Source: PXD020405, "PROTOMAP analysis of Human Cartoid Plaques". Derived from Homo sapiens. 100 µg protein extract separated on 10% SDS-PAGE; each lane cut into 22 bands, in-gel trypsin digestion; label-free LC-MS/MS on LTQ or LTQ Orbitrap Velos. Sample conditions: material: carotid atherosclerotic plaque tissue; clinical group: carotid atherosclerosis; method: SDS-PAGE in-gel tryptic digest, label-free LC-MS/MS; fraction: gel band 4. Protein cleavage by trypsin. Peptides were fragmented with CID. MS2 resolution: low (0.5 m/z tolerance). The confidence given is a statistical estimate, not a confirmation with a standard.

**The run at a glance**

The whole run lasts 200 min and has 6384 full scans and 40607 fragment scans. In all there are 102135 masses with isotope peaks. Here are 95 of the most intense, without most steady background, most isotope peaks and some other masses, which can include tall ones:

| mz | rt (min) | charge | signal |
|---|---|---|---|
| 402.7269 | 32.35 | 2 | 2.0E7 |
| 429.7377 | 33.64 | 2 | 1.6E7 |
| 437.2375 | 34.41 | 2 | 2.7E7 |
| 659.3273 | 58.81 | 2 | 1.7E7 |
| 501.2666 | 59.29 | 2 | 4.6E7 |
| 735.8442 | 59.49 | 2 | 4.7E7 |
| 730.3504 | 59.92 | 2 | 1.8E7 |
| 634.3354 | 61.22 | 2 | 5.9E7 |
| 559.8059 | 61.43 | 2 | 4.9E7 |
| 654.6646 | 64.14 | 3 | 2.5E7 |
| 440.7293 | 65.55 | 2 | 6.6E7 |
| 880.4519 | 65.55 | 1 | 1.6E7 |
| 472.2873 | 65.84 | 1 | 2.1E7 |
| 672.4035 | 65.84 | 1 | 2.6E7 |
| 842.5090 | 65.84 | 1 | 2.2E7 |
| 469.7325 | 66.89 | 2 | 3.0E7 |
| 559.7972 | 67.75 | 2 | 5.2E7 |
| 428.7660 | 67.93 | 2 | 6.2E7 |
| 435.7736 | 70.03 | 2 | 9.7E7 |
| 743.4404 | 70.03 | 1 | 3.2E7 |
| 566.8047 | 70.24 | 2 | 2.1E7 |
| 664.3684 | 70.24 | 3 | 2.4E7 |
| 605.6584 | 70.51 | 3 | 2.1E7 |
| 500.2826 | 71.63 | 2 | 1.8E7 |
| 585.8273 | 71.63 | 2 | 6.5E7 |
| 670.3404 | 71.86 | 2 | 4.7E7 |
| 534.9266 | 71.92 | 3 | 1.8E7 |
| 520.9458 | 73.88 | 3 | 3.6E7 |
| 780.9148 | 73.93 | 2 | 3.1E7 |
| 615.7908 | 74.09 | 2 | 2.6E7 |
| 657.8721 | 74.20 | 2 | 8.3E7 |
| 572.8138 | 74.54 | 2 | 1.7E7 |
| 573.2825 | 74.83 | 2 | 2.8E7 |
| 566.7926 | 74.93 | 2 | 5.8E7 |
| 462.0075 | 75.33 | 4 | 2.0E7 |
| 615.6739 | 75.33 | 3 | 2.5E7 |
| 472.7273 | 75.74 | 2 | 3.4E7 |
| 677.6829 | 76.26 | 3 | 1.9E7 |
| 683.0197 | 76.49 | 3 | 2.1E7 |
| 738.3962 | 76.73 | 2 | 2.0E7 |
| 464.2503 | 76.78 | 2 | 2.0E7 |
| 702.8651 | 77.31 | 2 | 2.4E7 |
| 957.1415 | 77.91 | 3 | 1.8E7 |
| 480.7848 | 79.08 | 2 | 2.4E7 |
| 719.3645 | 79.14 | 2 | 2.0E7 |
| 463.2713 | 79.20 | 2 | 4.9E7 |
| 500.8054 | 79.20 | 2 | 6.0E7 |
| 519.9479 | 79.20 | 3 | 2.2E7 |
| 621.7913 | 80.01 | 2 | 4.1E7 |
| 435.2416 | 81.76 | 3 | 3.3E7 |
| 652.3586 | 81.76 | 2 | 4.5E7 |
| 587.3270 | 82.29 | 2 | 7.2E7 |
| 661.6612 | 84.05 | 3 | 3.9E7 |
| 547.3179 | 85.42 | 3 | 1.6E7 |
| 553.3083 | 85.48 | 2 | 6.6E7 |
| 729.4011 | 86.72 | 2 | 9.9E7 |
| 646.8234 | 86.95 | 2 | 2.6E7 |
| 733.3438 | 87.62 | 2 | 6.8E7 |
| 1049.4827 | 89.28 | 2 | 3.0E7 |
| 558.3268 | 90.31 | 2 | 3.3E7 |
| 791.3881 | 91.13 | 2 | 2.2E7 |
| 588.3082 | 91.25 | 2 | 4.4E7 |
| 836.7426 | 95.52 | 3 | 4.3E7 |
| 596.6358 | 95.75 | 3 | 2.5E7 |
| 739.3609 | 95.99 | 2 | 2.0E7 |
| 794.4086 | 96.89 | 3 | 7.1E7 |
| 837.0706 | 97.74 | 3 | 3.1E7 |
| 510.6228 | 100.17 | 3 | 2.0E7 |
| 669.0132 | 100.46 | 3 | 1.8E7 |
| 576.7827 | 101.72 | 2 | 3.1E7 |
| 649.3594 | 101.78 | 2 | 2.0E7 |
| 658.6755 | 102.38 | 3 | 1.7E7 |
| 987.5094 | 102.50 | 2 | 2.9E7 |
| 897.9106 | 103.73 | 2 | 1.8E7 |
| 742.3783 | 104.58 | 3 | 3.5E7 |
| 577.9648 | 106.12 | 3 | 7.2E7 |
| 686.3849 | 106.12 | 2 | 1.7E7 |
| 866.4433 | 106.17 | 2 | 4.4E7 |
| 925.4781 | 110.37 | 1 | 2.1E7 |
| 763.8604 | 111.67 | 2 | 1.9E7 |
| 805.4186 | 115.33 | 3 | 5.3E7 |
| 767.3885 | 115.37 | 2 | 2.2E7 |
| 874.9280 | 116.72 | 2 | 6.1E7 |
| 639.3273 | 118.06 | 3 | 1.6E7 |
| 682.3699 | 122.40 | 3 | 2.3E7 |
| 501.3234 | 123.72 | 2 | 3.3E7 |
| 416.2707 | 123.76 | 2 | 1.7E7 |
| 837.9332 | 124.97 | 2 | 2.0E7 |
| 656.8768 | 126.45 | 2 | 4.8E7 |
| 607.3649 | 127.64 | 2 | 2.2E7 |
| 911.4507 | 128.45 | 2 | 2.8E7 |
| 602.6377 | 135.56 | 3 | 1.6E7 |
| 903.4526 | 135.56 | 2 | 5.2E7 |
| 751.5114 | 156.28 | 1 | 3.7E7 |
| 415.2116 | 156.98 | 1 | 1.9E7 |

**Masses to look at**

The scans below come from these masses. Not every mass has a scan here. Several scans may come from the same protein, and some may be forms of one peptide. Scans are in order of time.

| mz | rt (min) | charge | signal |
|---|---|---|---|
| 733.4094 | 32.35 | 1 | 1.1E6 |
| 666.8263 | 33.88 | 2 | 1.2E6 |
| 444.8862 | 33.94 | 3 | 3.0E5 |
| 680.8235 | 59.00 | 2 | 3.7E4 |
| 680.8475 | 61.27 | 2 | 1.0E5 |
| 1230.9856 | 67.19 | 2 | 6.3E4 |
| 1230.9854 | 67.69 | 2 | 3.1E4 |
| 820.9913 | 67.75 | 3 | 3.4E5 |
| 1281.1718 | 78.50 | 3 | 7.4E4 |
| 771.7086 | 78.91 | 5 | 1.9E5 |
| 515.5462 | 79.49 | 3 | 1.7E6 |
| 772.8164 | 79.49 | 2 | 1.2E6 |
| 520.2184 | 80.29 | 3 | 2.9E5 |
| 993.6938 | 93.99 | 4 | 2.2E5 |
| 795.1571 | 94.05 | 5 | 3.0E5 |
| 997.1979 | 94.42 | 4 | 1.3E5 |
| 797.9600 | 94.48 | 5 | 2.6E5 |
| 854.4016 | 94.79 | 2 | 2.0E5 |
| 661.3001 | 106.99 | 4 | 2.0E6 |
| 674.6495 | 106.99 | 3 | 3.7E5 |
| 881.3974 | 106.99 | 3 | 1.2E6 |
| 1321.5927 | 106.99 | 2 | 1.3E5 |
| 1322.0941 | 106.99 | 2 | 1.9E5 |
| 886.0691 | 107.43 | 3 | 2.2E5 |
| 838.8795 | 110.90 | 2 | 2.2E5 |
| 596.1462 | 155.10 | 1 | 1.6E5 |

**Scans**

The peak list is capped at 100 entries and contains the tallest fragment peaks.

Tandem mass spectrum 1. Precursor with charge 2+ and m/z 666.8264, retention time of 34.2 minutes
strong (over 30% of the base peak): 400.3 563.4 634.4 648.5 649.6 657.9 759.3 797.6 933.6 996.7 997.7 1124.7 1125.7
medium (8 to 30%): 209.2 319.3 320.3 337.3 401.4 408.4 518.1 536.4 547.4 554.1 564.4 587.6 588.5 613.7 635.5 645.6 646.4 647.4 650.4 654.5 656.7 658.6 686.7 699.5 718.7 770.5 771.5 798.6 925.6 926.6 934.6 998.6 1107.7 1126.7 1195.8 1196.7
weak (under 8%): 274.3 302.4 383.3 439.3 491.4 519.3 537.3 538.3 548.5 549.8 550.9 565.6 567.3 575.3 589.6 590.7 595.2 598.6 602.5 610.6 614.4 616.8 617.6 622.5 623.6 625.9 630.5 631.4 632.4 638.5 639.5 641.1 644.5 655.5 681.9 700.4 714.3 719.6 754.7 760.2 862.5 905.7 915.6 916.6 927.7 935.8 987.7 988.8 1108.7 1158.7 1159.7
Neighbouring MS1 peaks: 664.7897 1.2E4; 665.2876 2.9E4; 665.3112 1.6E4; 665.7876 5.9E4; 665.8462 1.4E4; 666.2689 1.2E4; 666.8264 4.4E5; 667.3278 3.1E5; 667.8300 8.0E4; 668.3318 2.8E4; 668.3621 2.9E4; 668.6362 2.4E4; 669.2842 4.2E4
Assignments: 209.2: b2, 319.3: b3-H2O, 337.3: b3, 383.3: y4-NH3, 400.3: y4, 401.4: y4 isotope, 408.4: b4, 536.4: b5, 537.3: b5 isotope, 563.4: y5, 564.4: y5 isotope, 634.4: y6, 635.5: y6 isotope, 657.9: precursor-H2O 2+, 699.5: b6, 700.4: b6 isotope, 770.5: b7, 771.5: b7 isotope, 797.6: y7, 798.6: y7 isotope, 915.6: b8-H2O, 916.6: b8-NH3, 925.6: y8, 926.6: y8 isotope, 933.6: b8, 934.6: b8 isotope, 996.7: y9, 997.7: y9 isotope, 1107.7: y10-NH3, 1108.7: y10-NH3 isotope, 1124.7: y10, 1125.7: y10 isotope, 1158.7: b11, 1195.8: y11, 1196.7: y11 isotope
Interpretation: HAQAQYAYPGAR - 0.99
From: Nidogen-2 (NID2, Q14112)

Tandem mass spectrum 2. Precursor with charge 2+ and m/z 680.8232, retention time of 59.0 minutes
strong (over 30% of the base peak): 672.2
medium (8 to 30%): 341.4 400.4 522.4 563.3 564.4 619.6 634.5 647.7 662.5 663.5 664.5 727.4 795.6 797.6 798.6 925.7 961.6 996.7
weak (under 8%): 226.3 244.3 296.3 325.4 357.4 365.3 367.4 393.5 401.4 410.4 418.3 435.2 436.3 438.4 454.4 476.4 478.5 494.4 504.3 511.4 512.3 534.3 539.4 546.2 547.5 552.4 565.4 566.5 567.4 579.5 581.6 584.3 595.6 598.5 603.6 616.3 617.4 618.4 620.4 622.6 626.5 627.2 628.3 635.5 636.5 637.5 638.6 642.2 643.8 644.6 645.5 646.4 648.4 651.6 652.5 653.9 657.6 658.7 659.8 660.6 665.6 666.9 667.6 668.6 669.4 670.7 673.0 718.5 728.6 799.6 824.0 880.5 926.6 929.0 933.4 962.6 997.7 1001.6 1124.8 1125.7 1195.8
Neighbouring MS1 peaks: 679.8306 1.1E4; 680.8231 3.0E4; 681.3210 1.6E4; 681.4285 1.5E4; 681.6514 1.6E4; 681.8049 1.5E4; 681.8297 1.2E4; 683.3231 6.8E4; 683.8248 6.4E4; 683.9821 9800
Relative to scan 1, the neutral mass is about 27.99 Da heavier. Shared peaks include that scan's y4, y5, y6, y7, y8, y9 and y10. Moved by the same mass: scan 1's b3 to 365.3, b4 to 436.3, b6 to 727.4, b7 to 798.6, b8 to 961.6.
Assignments: 365.3: b3, 400.4: y4, 401.4: y4 isotope, 418.3: b4-H2O, 436.3: b4, 547.5: b5-NH3, 563.3: y5, 617.4: y6-NH3, 634.5: y6, 635.5: y6 isotope, 672.2: precursor-H2O 2+, 727.4: b6, 797.6: y7, 798.6: b7, 799.6: b7 isotope, 925.7: y8, 926.6: y8 isotope, 961.6: b8, 962.6: b8 isotope, 996.7: y9, 997.7: y9 isotope, 1124.8: y10, 1125.7: y10 isotope
Interpretation: [+27.9949]-HAQAQYAYPGAR - 0.85; anything else - 0.15
From: Nidogen-2 (NID2, Q14112)

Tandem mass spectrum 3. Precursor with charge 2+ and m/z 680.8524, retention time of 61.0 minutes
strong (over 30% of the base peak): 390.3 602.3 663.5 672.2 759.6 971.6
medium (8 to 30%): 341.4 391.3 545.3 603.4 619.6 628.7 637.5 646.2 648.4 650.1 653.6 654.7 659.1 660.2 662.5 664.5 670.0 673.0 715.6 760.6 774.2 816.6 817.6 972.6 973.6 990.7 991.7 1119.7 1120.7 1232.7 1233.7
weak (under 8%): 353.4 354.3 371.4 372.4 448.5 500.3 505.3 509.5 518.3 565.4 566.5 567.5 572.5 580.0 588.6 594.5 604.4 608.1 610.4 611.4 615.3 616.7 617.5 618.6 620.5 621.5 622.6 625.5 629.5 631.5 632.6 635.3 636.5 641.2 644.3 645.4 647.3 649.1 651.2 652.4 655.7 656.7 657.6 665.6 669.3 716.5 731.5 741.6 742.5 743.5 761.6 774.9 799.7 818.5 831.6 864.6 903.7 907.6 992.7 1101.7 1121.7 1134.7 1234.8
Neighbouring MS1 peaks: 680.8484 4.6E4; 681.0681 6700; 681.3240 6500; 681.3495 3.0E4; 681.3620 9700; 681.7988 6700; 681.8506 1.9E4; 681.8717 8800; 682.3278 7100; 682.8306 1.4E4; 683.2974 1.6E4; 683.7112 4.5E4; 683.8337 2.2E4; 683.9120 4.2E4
Assignments: 353.4: b3-H2O, 371.4: b3, 390.3: y4, 391.3: y4 isotope, 505.3: y5, 545.3: b4, 602.3: y6, 603.4: y6 isotope, 646.2: b5, 647.3: b5 isotope, 672.2: precursor-H2O 2+, 715.6: y7, 716.5: y7 isotope, 759.6: b6, 760.6: b6 isotope, 816.6: y8, 817.6: y8 isotope, 971.6: b8, 972.6: b8 isotope, 990.7: y9, 991.7: y9 isotope, 1119.7: y10, 1120.7: y10 isotope, 1232.7: y11, 1233.7: y11 isotope
Interpretation: KLEC[+71.0371]TLPDGTGR - 0.90
From: Nidogen-2 (NID2, Q14112)

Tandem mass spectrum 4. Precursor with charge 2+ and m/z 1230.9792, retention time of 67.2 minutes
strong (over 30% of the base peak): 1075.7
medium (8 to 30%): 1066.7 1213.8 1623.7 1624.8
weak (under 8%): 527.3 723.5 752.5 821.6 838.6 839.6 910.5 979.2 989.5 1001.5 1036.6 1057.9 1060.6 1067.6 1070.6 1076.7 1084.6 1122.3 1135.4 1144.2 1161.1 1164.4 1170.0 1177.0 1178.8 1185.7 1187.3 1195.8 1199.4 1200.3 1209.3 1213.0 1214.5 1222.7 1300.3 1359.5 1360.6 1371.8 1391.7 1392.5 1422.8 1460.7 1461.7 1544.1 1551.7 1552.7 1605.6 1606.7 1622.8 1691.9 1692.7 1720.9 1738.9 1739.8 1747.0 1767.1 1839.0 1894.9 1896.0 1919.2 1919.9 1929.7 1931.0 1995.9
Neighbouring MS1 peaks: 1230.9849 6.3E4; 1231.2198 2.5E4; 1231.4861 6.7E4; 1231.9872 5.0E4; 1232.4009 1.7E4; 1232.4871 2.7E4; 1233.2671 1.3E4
Assignments: 752.5: y7, 838.6: b8, 839.6: y8, 910.5: y9, 1001.5: b9, 1066.7: y20-H2O 2+, 1070.6: y10, 1075.7: y20 2+, 1359.5: y12, 1360.6: y12 isotope, 1391.7: b12, 1460.7: y13, 1461.7: y13 isotope, 1551.7: b13, 1552.7: b13 isotope, 1622.8: b14, 1623.7: y14, 1624.8: y14 isotope, 1894.9: y17, 1896.0: y17 isotope, 1995.9: y18
Interpretation: C[+71.0371]HPGTGVDYTC[+57.0215]EC[+57.0215]ASGYQGDGR - 0.75; anything else - 0.25
From: Nidogen-2 (NID2, Q14112), if the peptide is right

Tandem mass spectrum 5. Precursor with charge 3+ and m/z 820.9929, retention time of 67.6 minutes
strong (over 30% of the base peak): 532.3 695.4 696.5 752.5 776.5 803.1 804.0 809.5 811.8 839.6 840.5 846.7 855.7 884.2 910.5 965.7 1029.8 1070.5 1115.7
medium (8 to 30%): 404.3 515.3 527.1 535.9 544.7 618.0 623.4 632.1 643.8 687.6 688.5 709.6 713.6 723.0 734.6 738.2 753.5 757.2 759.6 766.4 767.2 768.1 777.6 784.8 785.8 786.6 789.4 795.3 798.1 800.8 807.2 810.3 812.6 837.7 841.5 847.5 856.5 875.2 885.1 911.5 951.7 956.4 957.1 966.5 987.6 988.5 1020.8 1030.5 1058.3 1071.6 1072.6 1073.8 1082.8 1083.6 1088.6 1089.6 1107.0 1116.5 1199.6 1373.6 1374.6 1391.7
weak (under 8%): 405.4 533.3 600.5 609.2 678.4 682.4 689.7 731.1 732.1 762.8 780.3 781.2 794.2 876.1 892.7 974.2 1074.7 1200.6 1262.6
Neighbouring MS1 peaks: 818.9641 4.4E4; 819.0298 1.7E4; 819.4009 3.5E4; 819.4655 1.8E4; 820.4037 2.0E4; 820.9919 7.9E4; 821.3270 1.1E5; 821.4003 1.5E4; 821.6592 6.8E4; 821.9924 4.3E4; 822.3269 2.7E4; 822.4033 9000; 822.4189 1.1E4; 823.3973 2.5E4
Assignments: 404.3: y4, 405.4: y4 isotope, 515.3: y5-NH3, 532.3: y5, 533.3: y5 isotope, 600.5: y11 2+, 632.1: b11 2+, 687.6: y12 2+ or b12-H2O 2+, 695.4: y6, 696.5: b12 2+, 709.6: b7, 738.2: y13 2+, 752.5: y7, 753.5: y7 isotope, 776.5: b13 2+, 803.1: b14-H2O 2+, 811.8: b14 2+, 839.6: y8, 840.5: y8 isotope, 855.7: b15 2+, 884.2: b16 2+, 910.5: y9, 911.5: y9 isotope, 965.7: b17 2+, 987.6: b9, 988.5: b9 isotope, 1029.8: b18 2+, 1058.3: b19 2+, 1070.5: y10, 1071.6: y10 isotope, 1082.8: y20 2+, 1088.6: b10, 1089.6: b10 isotope, 1115.7: b20 2+, 1199.6: y11, 1200.6: y11 isotope, 1262.6: b11, 1373.6: y12, 1391.7: b12
Interpretation: C[+57.0215]HPGTGVDYTC[+71.0371]EC[+57.0215]ASGYQGDGR - 0.90
From: Nidogen-2 (NID2, Q14112)

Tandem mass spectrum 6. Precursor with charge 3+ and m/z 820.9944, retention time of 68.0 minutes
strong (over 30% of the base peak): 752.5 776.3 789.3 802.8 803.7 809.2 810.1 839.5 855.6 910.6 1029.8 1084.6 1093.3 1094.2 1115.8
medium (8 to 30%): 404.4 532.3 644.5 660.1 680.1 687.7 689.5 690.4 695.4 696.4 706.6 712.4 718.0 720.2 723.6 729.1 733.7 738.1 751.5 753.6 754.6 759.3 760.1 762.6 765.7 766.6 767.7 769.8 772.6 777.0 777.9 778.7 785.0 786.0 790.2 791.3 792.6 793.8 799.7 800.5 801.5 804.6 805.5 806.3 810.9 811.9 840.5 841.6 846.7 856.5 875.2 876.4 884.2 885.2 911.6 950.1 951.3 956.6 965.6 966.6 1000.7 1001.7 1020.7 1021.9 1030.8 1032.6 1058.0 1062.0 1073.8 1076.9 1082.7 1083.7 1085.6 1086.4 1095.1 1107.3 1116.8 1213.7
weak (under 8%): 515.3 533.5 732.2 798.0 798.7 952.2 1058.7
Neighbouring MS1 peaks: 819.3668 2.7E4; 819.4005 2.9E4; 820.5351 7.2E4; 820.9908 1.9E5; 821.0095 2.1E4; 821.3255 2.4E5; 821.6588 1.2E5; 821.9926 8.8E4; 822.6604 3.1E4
Same precursor as scan 5 and at about the same time. A modification may sit on another residue here, which would move the fragments between the two sites. Shared peaks include scan 5's b20 2+, y4, y6, y7, y8, y9, y13 2+ and y20 2+.
Assignments: 404.4: y4, 515.3: y5-NH3, 687.7: y12 2+, 689.5: b12 2+, 695.4: y6, 696.4: y6 isotope, 738.1: y13 2+, 752.5: y7, 753.6: y7 isotope, 776.3: b13 2+, 839.5: y8, 840.5: y8 isotope, 855.6: b15 2+, 884.2: b16 2+, 910.6: y9, 911.6: y9 isotope, 965.6: b17 2+, 1029.8: b18 2+, 1082.7: y20 2+, 1084.6: y10, 1085.6: y10 isotope, 1115.8: b20 2+
Interpretation: C[+57.0215]HPGTGVDYTC[+57.0215]EC[+71.0371]ASGYQGDGR - 0.90
From: Nidogen-2 (NID2, Q14112)

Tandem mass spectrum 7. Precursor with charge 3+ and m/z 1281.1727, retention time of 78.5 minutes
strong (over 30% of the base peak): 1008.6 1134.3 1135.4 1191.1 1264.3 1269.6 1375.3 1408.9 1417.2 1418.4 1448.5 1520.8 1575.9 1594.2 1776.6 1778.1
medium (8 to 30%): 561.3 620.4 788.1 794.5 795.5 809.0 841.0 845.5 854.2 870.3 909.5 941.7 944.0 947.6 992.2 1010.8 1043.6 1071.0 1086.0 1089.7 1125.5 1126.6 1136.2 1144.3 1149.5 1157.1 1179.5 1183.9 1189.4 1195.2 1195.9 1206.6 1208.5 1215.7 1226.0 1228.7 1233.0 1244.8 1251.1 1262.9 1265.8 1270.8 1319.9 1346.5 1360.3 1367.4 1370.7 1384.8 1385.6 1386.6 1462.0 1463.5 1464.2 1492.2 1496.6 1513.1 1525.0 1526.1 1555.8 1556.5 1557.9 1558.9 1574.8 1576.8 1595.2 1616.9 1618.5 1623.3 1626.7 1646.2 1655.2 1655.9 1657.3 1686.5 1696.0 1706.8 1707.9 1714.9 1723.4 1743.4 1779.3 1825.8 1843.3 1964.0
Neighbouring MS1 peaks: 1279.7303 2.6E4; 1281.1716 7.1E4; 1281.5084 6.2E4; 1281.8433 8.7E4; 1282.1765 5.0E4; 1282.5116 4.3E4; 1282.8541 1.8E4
Assignments: 788.1: b14 2+, 794.5: y6, 795.5: y6 isotope, 909.5: y7, 1008.6: y8, 1010.8: b19 2+, 1086.0: y19 2+, 1134.3: y20 2+, 1149.5: y31 3+, 1191.1: y21 2+, 1206.6: y10-H2O, 1360.3: b25 2+, 1384.8: y11, 1385.6: y11 isotope, 1386.6: y24 2+, 1408.9: b26-H2O 2+, 1496.6: y12-NH3, 1525.0: b28 2+, 1574.8: b14, 1723.4: y31 2+
Interpretation: C[+57.0215]VHHGGSTFSC[+57.0215]AC[+57.0215]LPGYAGDGHQ[+0.9840]C[+57.0215]TDVDEC[+57.0215]SENR - 0.40; C[+57.0215]VHHGGSTFSC[+57.0215]AC[+57.0215]LPGYAGDGHQC[+57.0215]TDVDEC[+57.0215]SENR at M+1 - 0.10; C[+57.0215]VHHGGSTFSC[+57.0215]AC[+57.0215]LPGYAGDGHQC[+57.0215]TDVDEC[+57.0215]SEN[+0.9840]R - 0.10; anything else - 0.40
From: Nidogen-2 (NID2, Q14112), if the peptide is right

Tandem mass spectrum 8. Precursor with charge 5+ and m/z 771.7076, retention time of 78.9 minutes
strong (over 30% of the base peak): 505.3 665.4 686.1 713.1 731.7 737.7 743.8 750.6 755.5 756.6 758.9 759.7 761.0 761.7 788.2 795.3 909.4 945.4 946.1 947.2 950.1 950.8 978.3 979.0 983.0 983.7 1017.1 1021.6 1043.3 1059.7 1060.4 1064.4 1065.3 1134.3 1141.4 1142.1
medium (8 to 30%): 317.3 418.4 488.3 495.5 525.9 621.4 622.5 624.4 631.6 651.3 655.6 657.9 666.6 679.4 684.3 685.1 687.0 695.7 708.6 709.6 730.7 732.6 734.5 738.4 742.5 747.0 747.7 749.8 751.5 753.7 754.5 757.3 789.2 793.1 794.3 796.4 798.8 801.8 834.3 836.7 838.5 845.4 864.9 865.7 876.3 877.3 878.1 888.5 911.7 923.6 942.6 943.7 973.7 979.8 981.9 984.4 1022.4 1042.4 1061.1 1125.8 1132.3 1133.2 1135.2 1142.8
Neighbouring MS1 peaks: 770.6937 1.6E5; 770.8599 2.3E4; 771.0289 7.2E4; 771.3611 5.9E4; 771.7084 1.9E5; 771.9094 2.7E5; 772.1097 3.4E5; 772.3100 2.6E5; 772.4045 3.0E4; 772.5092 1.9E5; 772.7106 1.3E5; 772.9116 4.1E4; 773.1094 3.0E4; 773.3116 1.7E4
Assignments: no assignments
Interpretation: unidentified

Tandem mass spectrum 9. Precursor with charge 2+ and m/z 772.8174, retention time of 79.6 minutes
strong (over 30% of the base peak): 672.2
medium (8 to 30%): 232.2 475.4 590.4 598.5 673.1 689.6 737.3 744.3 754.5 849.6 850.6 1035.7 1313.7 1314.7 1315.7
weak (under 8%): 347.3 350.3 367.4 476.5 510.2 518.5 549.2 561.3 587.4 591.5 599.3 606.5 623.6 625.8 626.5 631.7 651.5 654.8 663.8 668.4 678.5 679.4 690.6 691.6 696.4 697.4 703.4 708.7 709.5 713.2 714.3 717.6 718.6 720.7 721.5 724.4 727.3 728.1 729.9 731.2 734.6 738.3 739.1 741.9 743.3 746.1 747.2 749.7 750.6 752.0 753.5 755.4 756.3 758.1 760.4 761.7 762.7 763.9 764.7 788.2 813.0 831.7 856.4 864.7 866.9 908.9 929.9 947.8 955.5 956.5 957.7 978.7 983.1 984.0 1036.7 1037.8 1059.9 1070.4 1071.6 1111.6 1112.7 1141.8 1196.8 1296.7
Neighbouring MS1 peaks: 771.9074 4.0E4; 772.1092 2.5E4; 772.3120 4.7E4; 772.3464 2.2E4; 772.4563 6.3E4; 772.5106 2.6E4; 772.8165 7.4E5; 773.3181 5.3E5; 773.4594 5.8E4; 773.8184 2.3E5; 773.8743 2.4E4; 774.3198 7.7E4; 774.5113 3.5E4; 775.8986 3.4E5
Assignments: 232.2: y2, 347.3: y3, 350.3: b3, 475.4: y4, 476.5: y4 isotope, 510.2: b4, 590.4: y5, 591.5: y5 isotope, 598.5: y9 2+, 672.2: y10 2+, 689.6: y6, 690.6: y6 isotope, 696.4: b5, 697.4: b5 isotope, 849.6: y7, 850.6: y7 isotope, 856.4: b6, 955.5: b7, 956.5: b7 isotope, 1035.7: y8, 1036.7: y8 isotope, 1070.4: b8, 1296.7: b10-NH3, 1313.7: b10, 1314.7: b10 isotope
Interpretation: SDFC[+57.0215]WC[+57.0215]VDKDGR - 0.99
From: Nidogen-2 (NID2, Q14112)

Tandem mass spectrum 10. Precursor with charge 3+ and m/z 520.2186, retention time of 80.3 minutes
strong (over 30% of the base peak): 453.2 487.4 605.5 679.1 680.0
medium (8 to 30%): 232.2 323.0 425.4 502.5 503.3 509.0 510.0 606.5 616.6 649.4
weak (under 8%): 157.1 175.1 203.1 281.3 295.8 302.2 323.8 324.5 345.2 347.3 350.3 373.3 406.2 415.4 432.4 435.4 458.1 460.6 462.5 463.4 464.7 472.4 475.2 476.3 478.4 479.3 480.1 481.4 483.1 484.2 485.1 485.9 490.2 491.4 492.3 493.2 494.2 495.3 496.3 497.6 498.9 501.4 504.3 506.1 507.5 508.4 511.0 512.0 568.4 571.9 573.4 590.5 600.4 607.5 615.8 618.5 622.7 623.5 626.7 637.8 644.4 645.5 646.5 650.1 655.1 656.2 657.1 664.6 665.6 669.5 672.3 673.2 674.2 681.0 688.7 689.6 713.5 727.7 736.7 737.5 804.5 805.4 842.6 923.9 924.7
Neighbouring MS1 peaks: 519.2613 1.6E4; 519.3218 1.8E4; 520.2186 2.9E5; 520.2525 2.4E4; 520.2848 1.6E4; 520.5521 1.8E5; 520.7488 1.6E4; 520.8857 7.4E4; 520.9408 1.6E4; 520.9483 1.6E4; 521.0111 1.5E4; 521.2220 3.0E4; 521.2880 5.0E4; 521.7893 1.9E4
Compared with scan 9, this peptide measures about 14.01 Da heavier. Shared peaks include that scan's y2, y3 and y4. Shifted by that mass, divided by the ion's charge: scan 9's y9 2+ to 605.5, y10 2+ to 679.1.
Assignments: 203.1: b2, 232.2: y2, 347.3: y3, 425.4: y7 2+, 453.2: y10 3+, 475.2: y4, 605.5: y9 2+, 679.1: y10 2+
Interpretation: SDFC[+71.0371]WC[+57.0215]VDKDGR - 0.75; anything else - 0.25
From: Nidogen-2 (NID2, Q14112), if the peptide is right

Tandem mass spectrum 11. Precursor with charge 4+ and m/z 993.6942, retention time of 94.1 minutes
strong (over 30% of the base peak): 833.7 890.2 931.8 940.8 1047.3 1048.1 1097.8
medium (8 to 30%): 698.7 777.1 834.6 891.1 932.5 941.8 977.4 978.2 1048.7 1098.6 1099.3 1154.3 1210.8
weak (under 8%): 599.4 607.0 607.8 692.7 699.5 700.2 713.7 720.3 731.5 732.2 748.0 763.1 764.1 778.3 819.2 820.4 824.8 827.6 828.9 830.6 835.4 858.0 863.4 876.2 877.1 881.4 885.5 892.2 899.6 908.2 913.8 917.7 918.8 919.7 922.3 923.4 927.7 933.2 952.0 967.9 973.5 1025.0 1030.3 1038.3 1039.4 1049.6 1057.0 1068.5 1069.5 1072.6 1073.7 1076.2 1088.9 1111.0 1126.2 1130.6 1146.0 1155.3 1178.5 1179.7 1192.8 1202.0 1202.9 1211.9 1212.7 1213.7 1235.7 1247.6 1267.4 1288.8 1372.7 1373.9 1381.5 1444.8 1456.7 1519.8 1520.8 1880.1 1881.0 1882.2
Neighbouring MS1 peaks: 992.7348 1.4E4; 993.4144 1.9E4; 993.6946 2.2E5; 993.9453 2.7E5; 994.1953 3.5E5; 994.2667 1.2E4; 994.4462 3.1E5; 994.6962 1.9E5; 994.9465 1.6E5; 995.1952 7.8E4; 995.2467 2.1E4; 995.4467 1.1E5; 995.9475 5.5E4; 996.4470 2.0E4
Assignments: 599.4: y6, 698.7: y20 3+, 777.1: b13 2+, 833.7: b14 2+, 885.5: b8, 890.2: b15 2+, 940.8: b16 2+, 1047.3: y20 2+, 1048.1: b28 3+, 1068.5: y10, 1069.5: y10 isotope, 1097.8: y21 2+, 1154.3: y22 2+, 1210.8: y23 2+
Interpretation: SGYEFADDRHTC[+57.0215]ILITPPANPC[+57.0215]EDGSHTC[+57.0215]APAGQAR - 0.90
From: Nidogen-2 (NID2, Q14112)

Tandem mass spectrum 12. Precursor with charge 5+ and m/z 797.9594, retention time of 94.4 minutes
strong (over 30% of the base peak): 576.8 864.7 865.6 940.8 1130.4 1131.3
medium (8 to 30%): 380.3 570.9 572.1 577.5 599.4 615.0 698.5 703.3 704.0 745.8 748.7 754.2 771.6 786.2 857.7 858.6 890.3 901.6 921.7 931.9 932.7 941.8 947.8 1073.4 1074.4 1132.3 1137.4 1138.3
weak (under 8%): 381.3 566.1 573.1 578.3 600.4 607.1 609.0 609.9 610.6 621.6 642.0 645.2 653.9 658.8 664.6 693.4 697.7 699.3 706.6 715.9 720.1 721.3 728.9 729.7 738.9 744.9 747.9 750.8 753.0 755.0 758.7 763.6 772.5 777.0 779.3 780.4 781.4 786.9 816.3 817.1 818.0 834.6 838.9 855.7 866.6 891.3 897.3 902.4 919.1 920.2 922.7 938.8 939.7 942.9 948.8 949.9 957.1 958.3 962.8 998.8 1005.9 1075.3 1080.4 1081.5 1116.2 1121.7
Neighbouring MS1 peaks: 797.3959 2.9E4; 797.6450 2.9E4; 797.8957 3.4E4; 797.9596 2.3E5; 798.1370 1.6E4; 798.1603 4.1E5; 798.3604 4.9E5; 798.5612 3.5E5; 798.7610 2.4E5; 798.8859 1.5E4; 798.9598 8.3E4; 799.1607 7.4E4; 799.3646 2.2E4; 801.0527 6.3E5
Assignments: 599.4: y6, 600.4: y6 isotope, 703.3: y20 3+, 786.2: b21 3+, 864.7: y16 2+, 921.7: y17 2+, 940.8: b16 2+, 1130.4: b20 2+
Interpretation: SGYEFADDRHTC[+57.0215]ILITPPANPC[+57.0215]E[+14.0157]DGSHTC[+57.0215]APAGQAR - 0.20; SGYEFADDRHTC[+57.0215]ILITPPANPC[+57.0215]ED[+14.0157]GSHTC[+57.0215]APAGQAR - 0.15; anything else - 0.65
The peaks do not settle the modification site.
From: Nidogen-2 (NID2, Q14112), if the peptide is right

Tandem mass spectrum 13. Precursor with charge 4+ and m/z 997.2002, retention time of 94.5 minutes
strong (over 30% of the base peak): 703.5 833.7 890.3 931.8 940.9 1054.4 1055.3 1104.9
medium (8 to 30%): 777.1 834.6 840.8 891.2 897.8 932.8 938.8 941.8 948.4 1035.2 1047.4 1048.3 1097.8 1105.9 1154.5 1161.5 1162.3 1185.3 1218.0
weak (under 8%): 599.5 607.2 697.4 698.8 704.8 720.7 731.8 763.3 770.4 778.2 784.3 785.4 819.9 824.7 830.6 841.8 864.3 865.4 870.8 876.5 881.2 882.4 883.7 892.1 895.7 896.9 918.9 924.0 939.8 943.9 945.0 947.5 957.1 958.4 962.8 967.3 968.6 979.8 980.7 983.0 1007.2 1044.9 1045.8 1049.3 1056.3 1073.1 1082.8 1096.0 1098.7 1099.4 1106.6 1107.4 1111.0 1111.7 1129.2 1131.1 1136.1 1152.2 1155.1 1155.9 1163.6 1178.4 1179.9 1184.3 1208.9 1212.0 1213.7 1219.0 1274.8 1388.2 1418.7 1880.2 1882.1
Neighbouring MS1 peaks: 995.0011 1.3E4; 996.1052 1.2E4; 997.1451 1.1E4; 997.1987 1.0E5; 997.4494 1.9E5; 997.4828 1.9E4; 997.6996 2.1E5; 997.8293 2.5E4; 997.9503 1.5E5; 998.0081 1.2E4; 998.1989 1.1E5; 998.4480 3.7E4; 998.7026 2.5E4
Assignments: no assignments
Interpretation: no confident match

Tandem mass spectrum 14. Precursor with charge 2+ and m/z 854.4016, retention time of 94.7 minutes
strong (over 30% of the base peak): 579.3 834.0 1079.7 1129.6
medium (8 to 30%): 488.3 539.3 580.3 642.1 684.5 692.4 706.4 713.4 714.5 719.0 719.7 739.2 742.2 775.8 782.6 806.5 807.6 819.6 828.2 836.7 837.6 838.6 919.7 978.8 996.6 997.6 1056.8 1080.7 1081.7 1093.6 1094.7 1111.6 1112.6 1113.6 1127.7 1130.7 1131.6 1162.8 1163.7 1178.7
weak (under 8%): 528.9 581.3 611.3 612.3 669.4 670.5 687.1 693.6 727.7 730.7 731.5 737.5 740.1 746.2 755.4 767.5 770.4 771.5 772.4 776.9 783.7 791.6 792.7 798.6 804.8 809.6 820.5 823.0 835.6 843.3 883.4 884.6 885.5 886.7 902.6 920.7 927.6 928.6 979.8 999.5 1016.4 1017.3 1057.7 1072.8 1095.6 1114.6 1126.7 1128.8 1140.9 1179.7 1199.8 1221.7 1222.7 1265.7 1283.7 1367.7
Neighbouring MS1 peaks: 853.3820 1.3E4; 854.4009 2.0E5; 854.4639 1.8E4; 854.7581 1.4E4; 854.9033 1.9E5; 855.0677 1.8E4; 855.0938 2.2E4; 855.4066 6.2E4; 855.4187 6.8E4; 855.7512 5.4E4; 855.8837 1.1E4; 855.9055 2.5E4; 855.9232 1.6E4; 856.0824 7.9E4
Assignments: 579.3: y5, 580.3: y5 isotope, 611.3: b6-H2O, 692.4: y6, 693.6: y6 isotope, 739.2: y13 2+, 771.5: b7-H2O, 772.4: b7-NH3, 806.5: y7, 807.6: y7 isotope, 919.7: y8, 920.7: y8 isotope, 999.5: b9-NH3, 1079.7: y9, 1080.7: y9 isotope, 1111.6: b10-H2O, 1112.6: b10-NH3, 1113.6: b10-NH3 isotope, 1129.6: b10, 1130.7: b10 isotope, 1178.7: y10, 1179.7: y10 isotope, 1283.7: b12
Interpretation: C[+71.0371]GPNSVC[+57.0215]INLPGSYR - 0.90
From: Nidogen-2 (NID2, Q14112)

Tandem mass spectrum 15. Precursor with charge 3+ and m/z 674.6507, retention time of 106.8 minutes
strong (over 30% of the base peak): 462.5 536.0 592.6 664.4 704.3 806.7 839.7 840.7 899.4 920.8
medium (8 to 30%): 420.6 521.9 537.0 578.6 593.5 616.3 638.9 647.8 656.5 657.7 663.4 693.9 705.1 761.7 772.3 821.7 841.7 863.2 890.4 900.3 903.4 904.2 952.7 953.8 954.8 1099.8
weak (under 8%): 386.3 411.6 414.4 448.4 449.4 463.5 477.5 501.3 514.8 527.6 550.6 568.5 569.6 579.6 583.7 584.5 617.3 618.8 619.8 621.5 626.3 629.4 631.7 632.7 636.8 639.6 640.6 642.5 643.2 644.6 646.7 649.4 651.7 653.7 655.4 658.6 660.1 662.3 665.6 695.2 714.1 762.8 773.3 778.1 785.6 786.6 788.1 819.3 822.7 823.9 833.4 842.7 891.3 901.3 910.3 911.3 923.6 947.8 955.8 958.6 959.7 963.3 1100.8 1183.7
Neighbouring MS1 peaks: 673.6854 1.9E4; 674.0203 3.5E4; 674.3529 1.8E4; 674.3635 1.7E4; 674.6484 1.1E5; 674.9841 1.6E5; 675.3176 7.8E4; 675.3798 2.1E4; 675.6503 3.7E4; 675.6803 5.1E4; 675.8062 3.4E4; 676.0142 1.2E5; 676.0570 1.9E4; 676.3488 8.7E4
Assignments: 386.3: b3, 420.6: y7 2+, 462.5: b8 2+, 536.0: b9 2+, 592.6: b10 2+, 616.3: b5, 617.3: b5 isotope, 629.4: y5, 647.8: y11 2+, 704.3: y12 2+, 761.7: y13 2+ or b13 2+, 821.7: y7-H2O, 822.7: y7-H2O isotope, 839.7: y7, 840.7: y7 isotope, 899.4: y15 2+, 923.6: b8, 952.7: y8, 953.8: y8 isotope, 1099.8: y9, 1100.8: y9 isotope, 1183.7: b10
Interpretation: PQC[+57.0215]DDLGHFIPLQC[+57.0215]HGK - 0.99
From: Nidogen-2 (NID2, Q14112)

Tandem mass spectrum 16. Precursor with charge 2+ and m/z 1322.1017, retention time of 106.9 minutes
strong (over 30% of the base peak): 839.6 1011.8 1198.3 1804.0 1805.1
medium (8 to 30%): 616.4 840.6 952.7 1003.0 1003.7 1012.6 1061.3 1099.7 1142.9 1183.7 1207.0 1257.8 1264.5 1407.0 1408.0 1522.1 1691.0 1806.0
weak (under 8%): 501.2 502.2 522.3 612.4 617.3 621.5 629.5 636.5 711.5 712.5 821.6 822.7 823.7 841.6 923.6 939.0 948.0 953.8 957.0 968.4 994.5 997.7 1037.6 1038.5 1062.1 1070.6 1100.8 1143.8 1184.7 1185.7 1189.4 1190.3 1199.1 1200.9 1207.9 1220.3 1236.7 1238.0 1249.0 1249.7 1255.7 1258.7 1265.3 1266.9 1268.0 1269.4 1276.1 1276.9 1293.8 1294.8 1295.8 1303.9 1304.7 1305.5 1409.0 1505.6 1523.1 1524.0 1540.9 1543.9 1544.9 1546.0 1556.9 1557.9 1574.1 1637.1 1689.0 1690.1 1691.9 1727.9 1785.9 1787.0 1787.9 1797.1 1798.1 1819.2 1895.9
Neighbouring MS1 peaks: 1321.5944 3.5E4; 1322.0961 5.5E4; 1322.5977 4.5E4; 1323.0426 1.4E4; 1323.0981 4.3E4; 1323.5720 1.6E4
Against scan 15, this peptide measures about 621.26 Da heavier. The peaks in common include that scan's y5, y7, y8 and y9. Moved by the same mass: scan 15's b8 to 1544.9 (b13 here).
Assignments: 522.3: b4, 612.4: y5-NH3, 621.5: b5, 629.5: y5, 821.6: y7-H2O, 839.6: y7, 840.6: y7 isotope, 952.7: y8, 953.8: y8 isotope, 1011.8: y17 2+, 1099.7: y9, 1100.8: y9 isotope, 1198.3: y20-H2O 2+, 1236.7: y10, 1276.9: y11-NH3, 1293.8: y11, 1294.8: y11 isotope, 1407.0: y12, 1408.0: y12 isotope, 1522.1: y13, 1523.1: y13 isotope, 1544.9: b13, 1546.0: b13 isotope, 1637.1: y14, 1787.0: b15-H2O, 1797.1: y15, 1798.1: y15 isotope
Interpretation: DDQYVPQ[+0.9840]C[+57.0215]DDLGHFIPLQC[+57.0215]HGK - 0.55; DDQYVPQC[+57.0215]DDLGHFIPLQC[+57.0215]HGK at M+1 - 0.30
The 1 Da shift has two readings: isotope or deamidation.
From: Nidogen-2 (NID2, Q14112)

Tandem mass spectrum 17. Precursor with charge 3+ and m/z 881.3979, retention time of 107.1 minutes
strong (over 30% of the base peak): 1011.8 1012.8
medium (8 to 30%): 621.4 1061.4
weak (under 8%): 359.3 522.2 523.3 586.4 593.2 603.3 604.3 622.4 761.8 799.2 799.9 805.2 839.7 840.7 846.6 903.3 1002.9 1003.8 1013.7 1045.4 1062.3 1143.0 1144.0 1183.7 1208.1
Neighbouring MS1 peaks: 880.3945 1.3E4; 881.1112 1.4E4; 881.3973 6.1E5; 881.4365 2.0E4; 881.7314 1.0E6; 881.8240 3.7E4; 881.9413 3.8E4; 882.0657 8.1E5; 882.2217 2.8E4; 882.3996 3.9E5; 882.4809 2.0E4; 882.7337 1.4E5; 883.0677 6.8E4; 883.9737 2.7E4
Assignments: 359.3: b3, 522.2: b4, 523.3: b4 isotope, 603.3: b5-H2O, 621.4: b5, 622.4: b5 isotope, 839.7: y7, 840.7: y7 isotope, 1011.8: y17 2+, 1061.4: y18 2+
Interpretation: DDQYVPQC[+57.0215]DDLGHFIPLQC[+57.0215]HGK - 0.90
From: Nidogen-2 (NID2, Q14112)

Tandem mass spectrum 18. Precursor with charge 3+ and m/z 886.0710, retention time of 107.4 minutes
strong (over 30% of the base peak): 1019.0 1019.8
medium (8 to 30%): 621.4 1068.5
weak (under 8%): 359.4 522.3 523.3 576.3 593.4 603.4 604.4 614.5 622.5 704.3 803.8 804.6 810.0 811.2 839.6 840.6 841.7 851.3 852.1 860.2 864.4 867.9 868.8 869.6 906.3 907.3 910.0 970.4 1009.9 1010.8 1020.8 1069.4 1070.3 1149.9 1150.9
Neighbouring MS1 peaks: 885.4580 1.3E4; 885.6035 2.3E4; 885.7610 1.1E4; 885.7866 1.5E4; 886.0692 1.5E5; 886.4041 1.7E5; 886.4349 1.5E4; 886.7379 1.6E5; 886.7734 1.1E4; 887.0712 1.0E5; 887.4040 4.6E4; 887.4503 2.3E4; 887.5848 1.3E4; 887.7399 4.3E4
Assignments: 522.3: b4, 523.3: b4 isotope, 593.4: a5, 621.4: b5, 622.5: b5 isotope, 839.6: y7, 840.6: y7 isotope, 1019.0: y17 2+, 1068.5: y18 2+
Interpretation: DDQYVPQC[+71.0371]DDLGHFIPLQC[+57.0215]HGK - 0.35; anything else - 0.65
From: Nidogen-2 (NID2, Q14112), if the peptide is right

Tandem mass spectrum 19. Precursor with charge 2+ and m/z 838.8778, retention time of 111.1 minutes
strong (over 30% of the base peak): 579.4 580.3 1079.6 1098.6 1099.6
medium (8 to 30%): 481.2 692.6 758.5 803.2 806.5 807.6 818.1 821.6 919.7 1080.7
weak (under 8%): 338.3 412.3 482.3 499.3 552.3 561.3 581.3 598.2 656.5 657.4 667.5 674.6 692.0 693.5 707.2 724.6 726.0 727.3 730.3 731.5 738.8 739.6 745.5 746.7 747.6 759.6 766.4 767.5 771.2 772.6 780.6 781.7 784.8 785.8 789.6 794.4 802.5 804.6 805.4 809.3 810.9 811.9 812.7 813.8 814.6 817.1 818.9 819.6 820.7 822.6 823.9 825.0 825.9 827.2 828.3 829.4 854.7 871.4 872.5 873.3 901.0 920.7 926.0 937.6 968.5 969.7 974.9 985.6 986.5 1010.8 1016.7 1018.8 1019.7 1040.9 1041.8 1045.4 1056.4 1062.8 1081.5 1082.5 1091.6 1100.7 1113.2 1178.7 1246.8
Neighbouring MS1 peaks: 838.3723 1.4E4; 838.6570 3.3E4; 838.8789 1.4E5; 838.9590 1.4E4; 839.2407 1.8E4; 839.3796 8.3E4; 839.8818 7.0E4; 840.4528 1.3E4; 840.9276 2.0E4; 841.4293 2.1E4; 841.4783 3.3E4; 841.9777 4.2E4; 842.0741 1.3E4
Relative to scan 14, this peptide measures about 31.05 Da lighter. The peaks in common include scan 14's y5, y6, y7, y8 and y9. Shifted by that mass: scan 14's b10 to 1098.6.
Assignments: 412.3: b4, 481.2: b5-H2O, 499.3: b5, 561.3: y5-H2O, 579.4: y5, 580.3: y5 isotope, 598.2: b6, 692.6: y6, 693.5: y6 isotope, 758.5: b7, 759.6: b7 isotope, 806.5: y7, 807.6: y7 isotope, 871.4: b8, 919.7: y8, 920.7: y8 isotope, 985.6: b9, 986.5: b9 isotope, 1079.6: y9, 1080.7: y9 isotope, 1098.6: b10, 1099.6: b10 isotope
Interpretation: C[+57.0215]GPN[-17.0265]SVC[+57.0215]INLPGSYR - 0.70; anything else - 0.30
From: Nidogen-2 (NID2, Q14112), if the peptide is right

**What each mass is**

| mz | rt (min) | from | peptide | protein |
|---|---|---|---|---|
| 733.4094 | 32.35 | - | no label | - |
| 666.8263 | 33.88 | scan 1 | HAQAQYAYPGAR | NID2 |
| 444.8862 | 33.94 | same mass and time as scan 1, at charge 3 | HAQAQYAYPGAR | NID2 |
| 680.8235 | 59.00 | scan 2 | [+27.9949]-HAQAQYAYPGAR | NID2 |
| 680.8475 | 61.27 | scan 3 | KLEC[+71.0371]TLPDGTGR | NID2 |
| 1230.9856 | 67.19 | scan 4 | C[+71.0371]HPGTGVDYTC[+57.0215]EC[+57.0215]ASGYQGDGR (uncertain) | NID2, if the peptide is right |
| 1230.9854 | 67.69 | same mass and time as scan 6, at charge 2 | C[+57.0215]HPGTGVDYTC[+57.0215]EC[+71.0371]ASGYQGDGR | NID2 |
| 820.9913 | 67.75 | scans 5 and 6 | C[+57.0215]HPGTGVDYTC[+57.0215]EC[+71.0371]ASGYQGDGR | NID2 |
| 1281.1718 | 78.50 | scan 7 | C[+57.0215]VHHGGSTFSC[+57.0215]AC[+57.0215]LPGYAGDGHQ[+0.9840]C[+57.0215]TDVDEC[+57.0215]SENR (only a guess) | NID2, if the peptide is right |
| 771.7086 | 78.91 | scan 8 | no label | - |
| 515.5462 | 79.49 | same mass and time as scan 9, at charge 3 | SDFC[+57.0215]WC[+57.0215]VDKDGR | NID2 |
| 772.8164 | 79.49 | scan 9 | SDFC[+57.0215]WC[+57.0215]VDKDGR | NID2 |
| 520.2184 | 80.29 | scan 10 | SDFC[+71.0371]WC[+57.0215]VDKDGR (uncertain) | NID2, if the peptide is right |
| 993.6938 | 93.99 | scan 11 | SGYEFADDRHTC[+57.0215]ILITPPANPC[+57.0215]EDGSHTC[+57.0215]APAGQAR | NID2 |
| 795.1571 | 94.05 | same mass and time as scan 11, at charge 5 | SGYEFADDRHTC[+57.0215]ILITPPANPC[+57.0215]EDGSHTC[+57.0215]APAGQAR | NID2 |
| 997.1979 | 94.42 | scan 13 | no label | - |
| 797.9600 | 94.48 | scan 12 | SGYEFADDRHTC[+57.0215]ILITPPANPC[+57.0215]E[+14.0157]DGSHTC[+57.0215]APAGQAR (only a guess) | NID2, if the peptide is right |
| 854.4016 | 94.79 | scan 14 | C[+71.0371]GPNSVC[+57.0215]INLPGSYR | NID2 |
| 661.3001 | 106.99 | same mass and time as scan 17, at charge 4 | DDQYVPQC[+57.0215]DDLGHFIPLQC[+57.0215]HGK | NID2 |
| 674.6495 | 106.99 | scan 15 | PQC[+57.0215]DDLGHFIPLQC[+57.0215]HGK | NID2 |
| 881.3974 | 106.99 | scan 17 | DDQYVPQC[+57.0215]DDLGHFIPLQC[+57.0215]HGK | NID2 |
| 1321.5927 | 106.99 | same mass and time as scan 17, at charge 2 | DDQYVPQC[+57.0215]DDLGHFIPLQC[+57.0215]HGK | NID2 |
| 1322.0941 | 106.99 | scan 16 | DDQYVPQ[+0.9840]C[+57.0215]DDLGHFIPLQC[+57.0215]HGK (uncertain) | NID2 |
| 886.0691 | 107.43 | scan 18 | DDQYVPQC[+71.0371]DDLGHFIPLQC[+57.0215]HGK (only a guess) | NID2, if the peptide is right |
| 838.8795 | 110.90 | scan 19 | C[+57.0215]GPN[-17.0265]SVC[+57.0215]INLPGSYR (uncertain) | NID2, if the peptide is right |
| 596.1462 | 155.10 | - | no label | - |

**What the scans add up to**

- Scans 1, 2, 3, 5, 6, 9, 11, 14, 15, 16 and 17: 8 peptides of Nidogen-2 (NID2, Q14112). These scans cover residues 776-797, 812-826, 831-866, 946-957, 1036-1069 and 1297-1308 of its 1375 residues. Scans 4, 7, 10, 12, 18 and 19 may belong here too.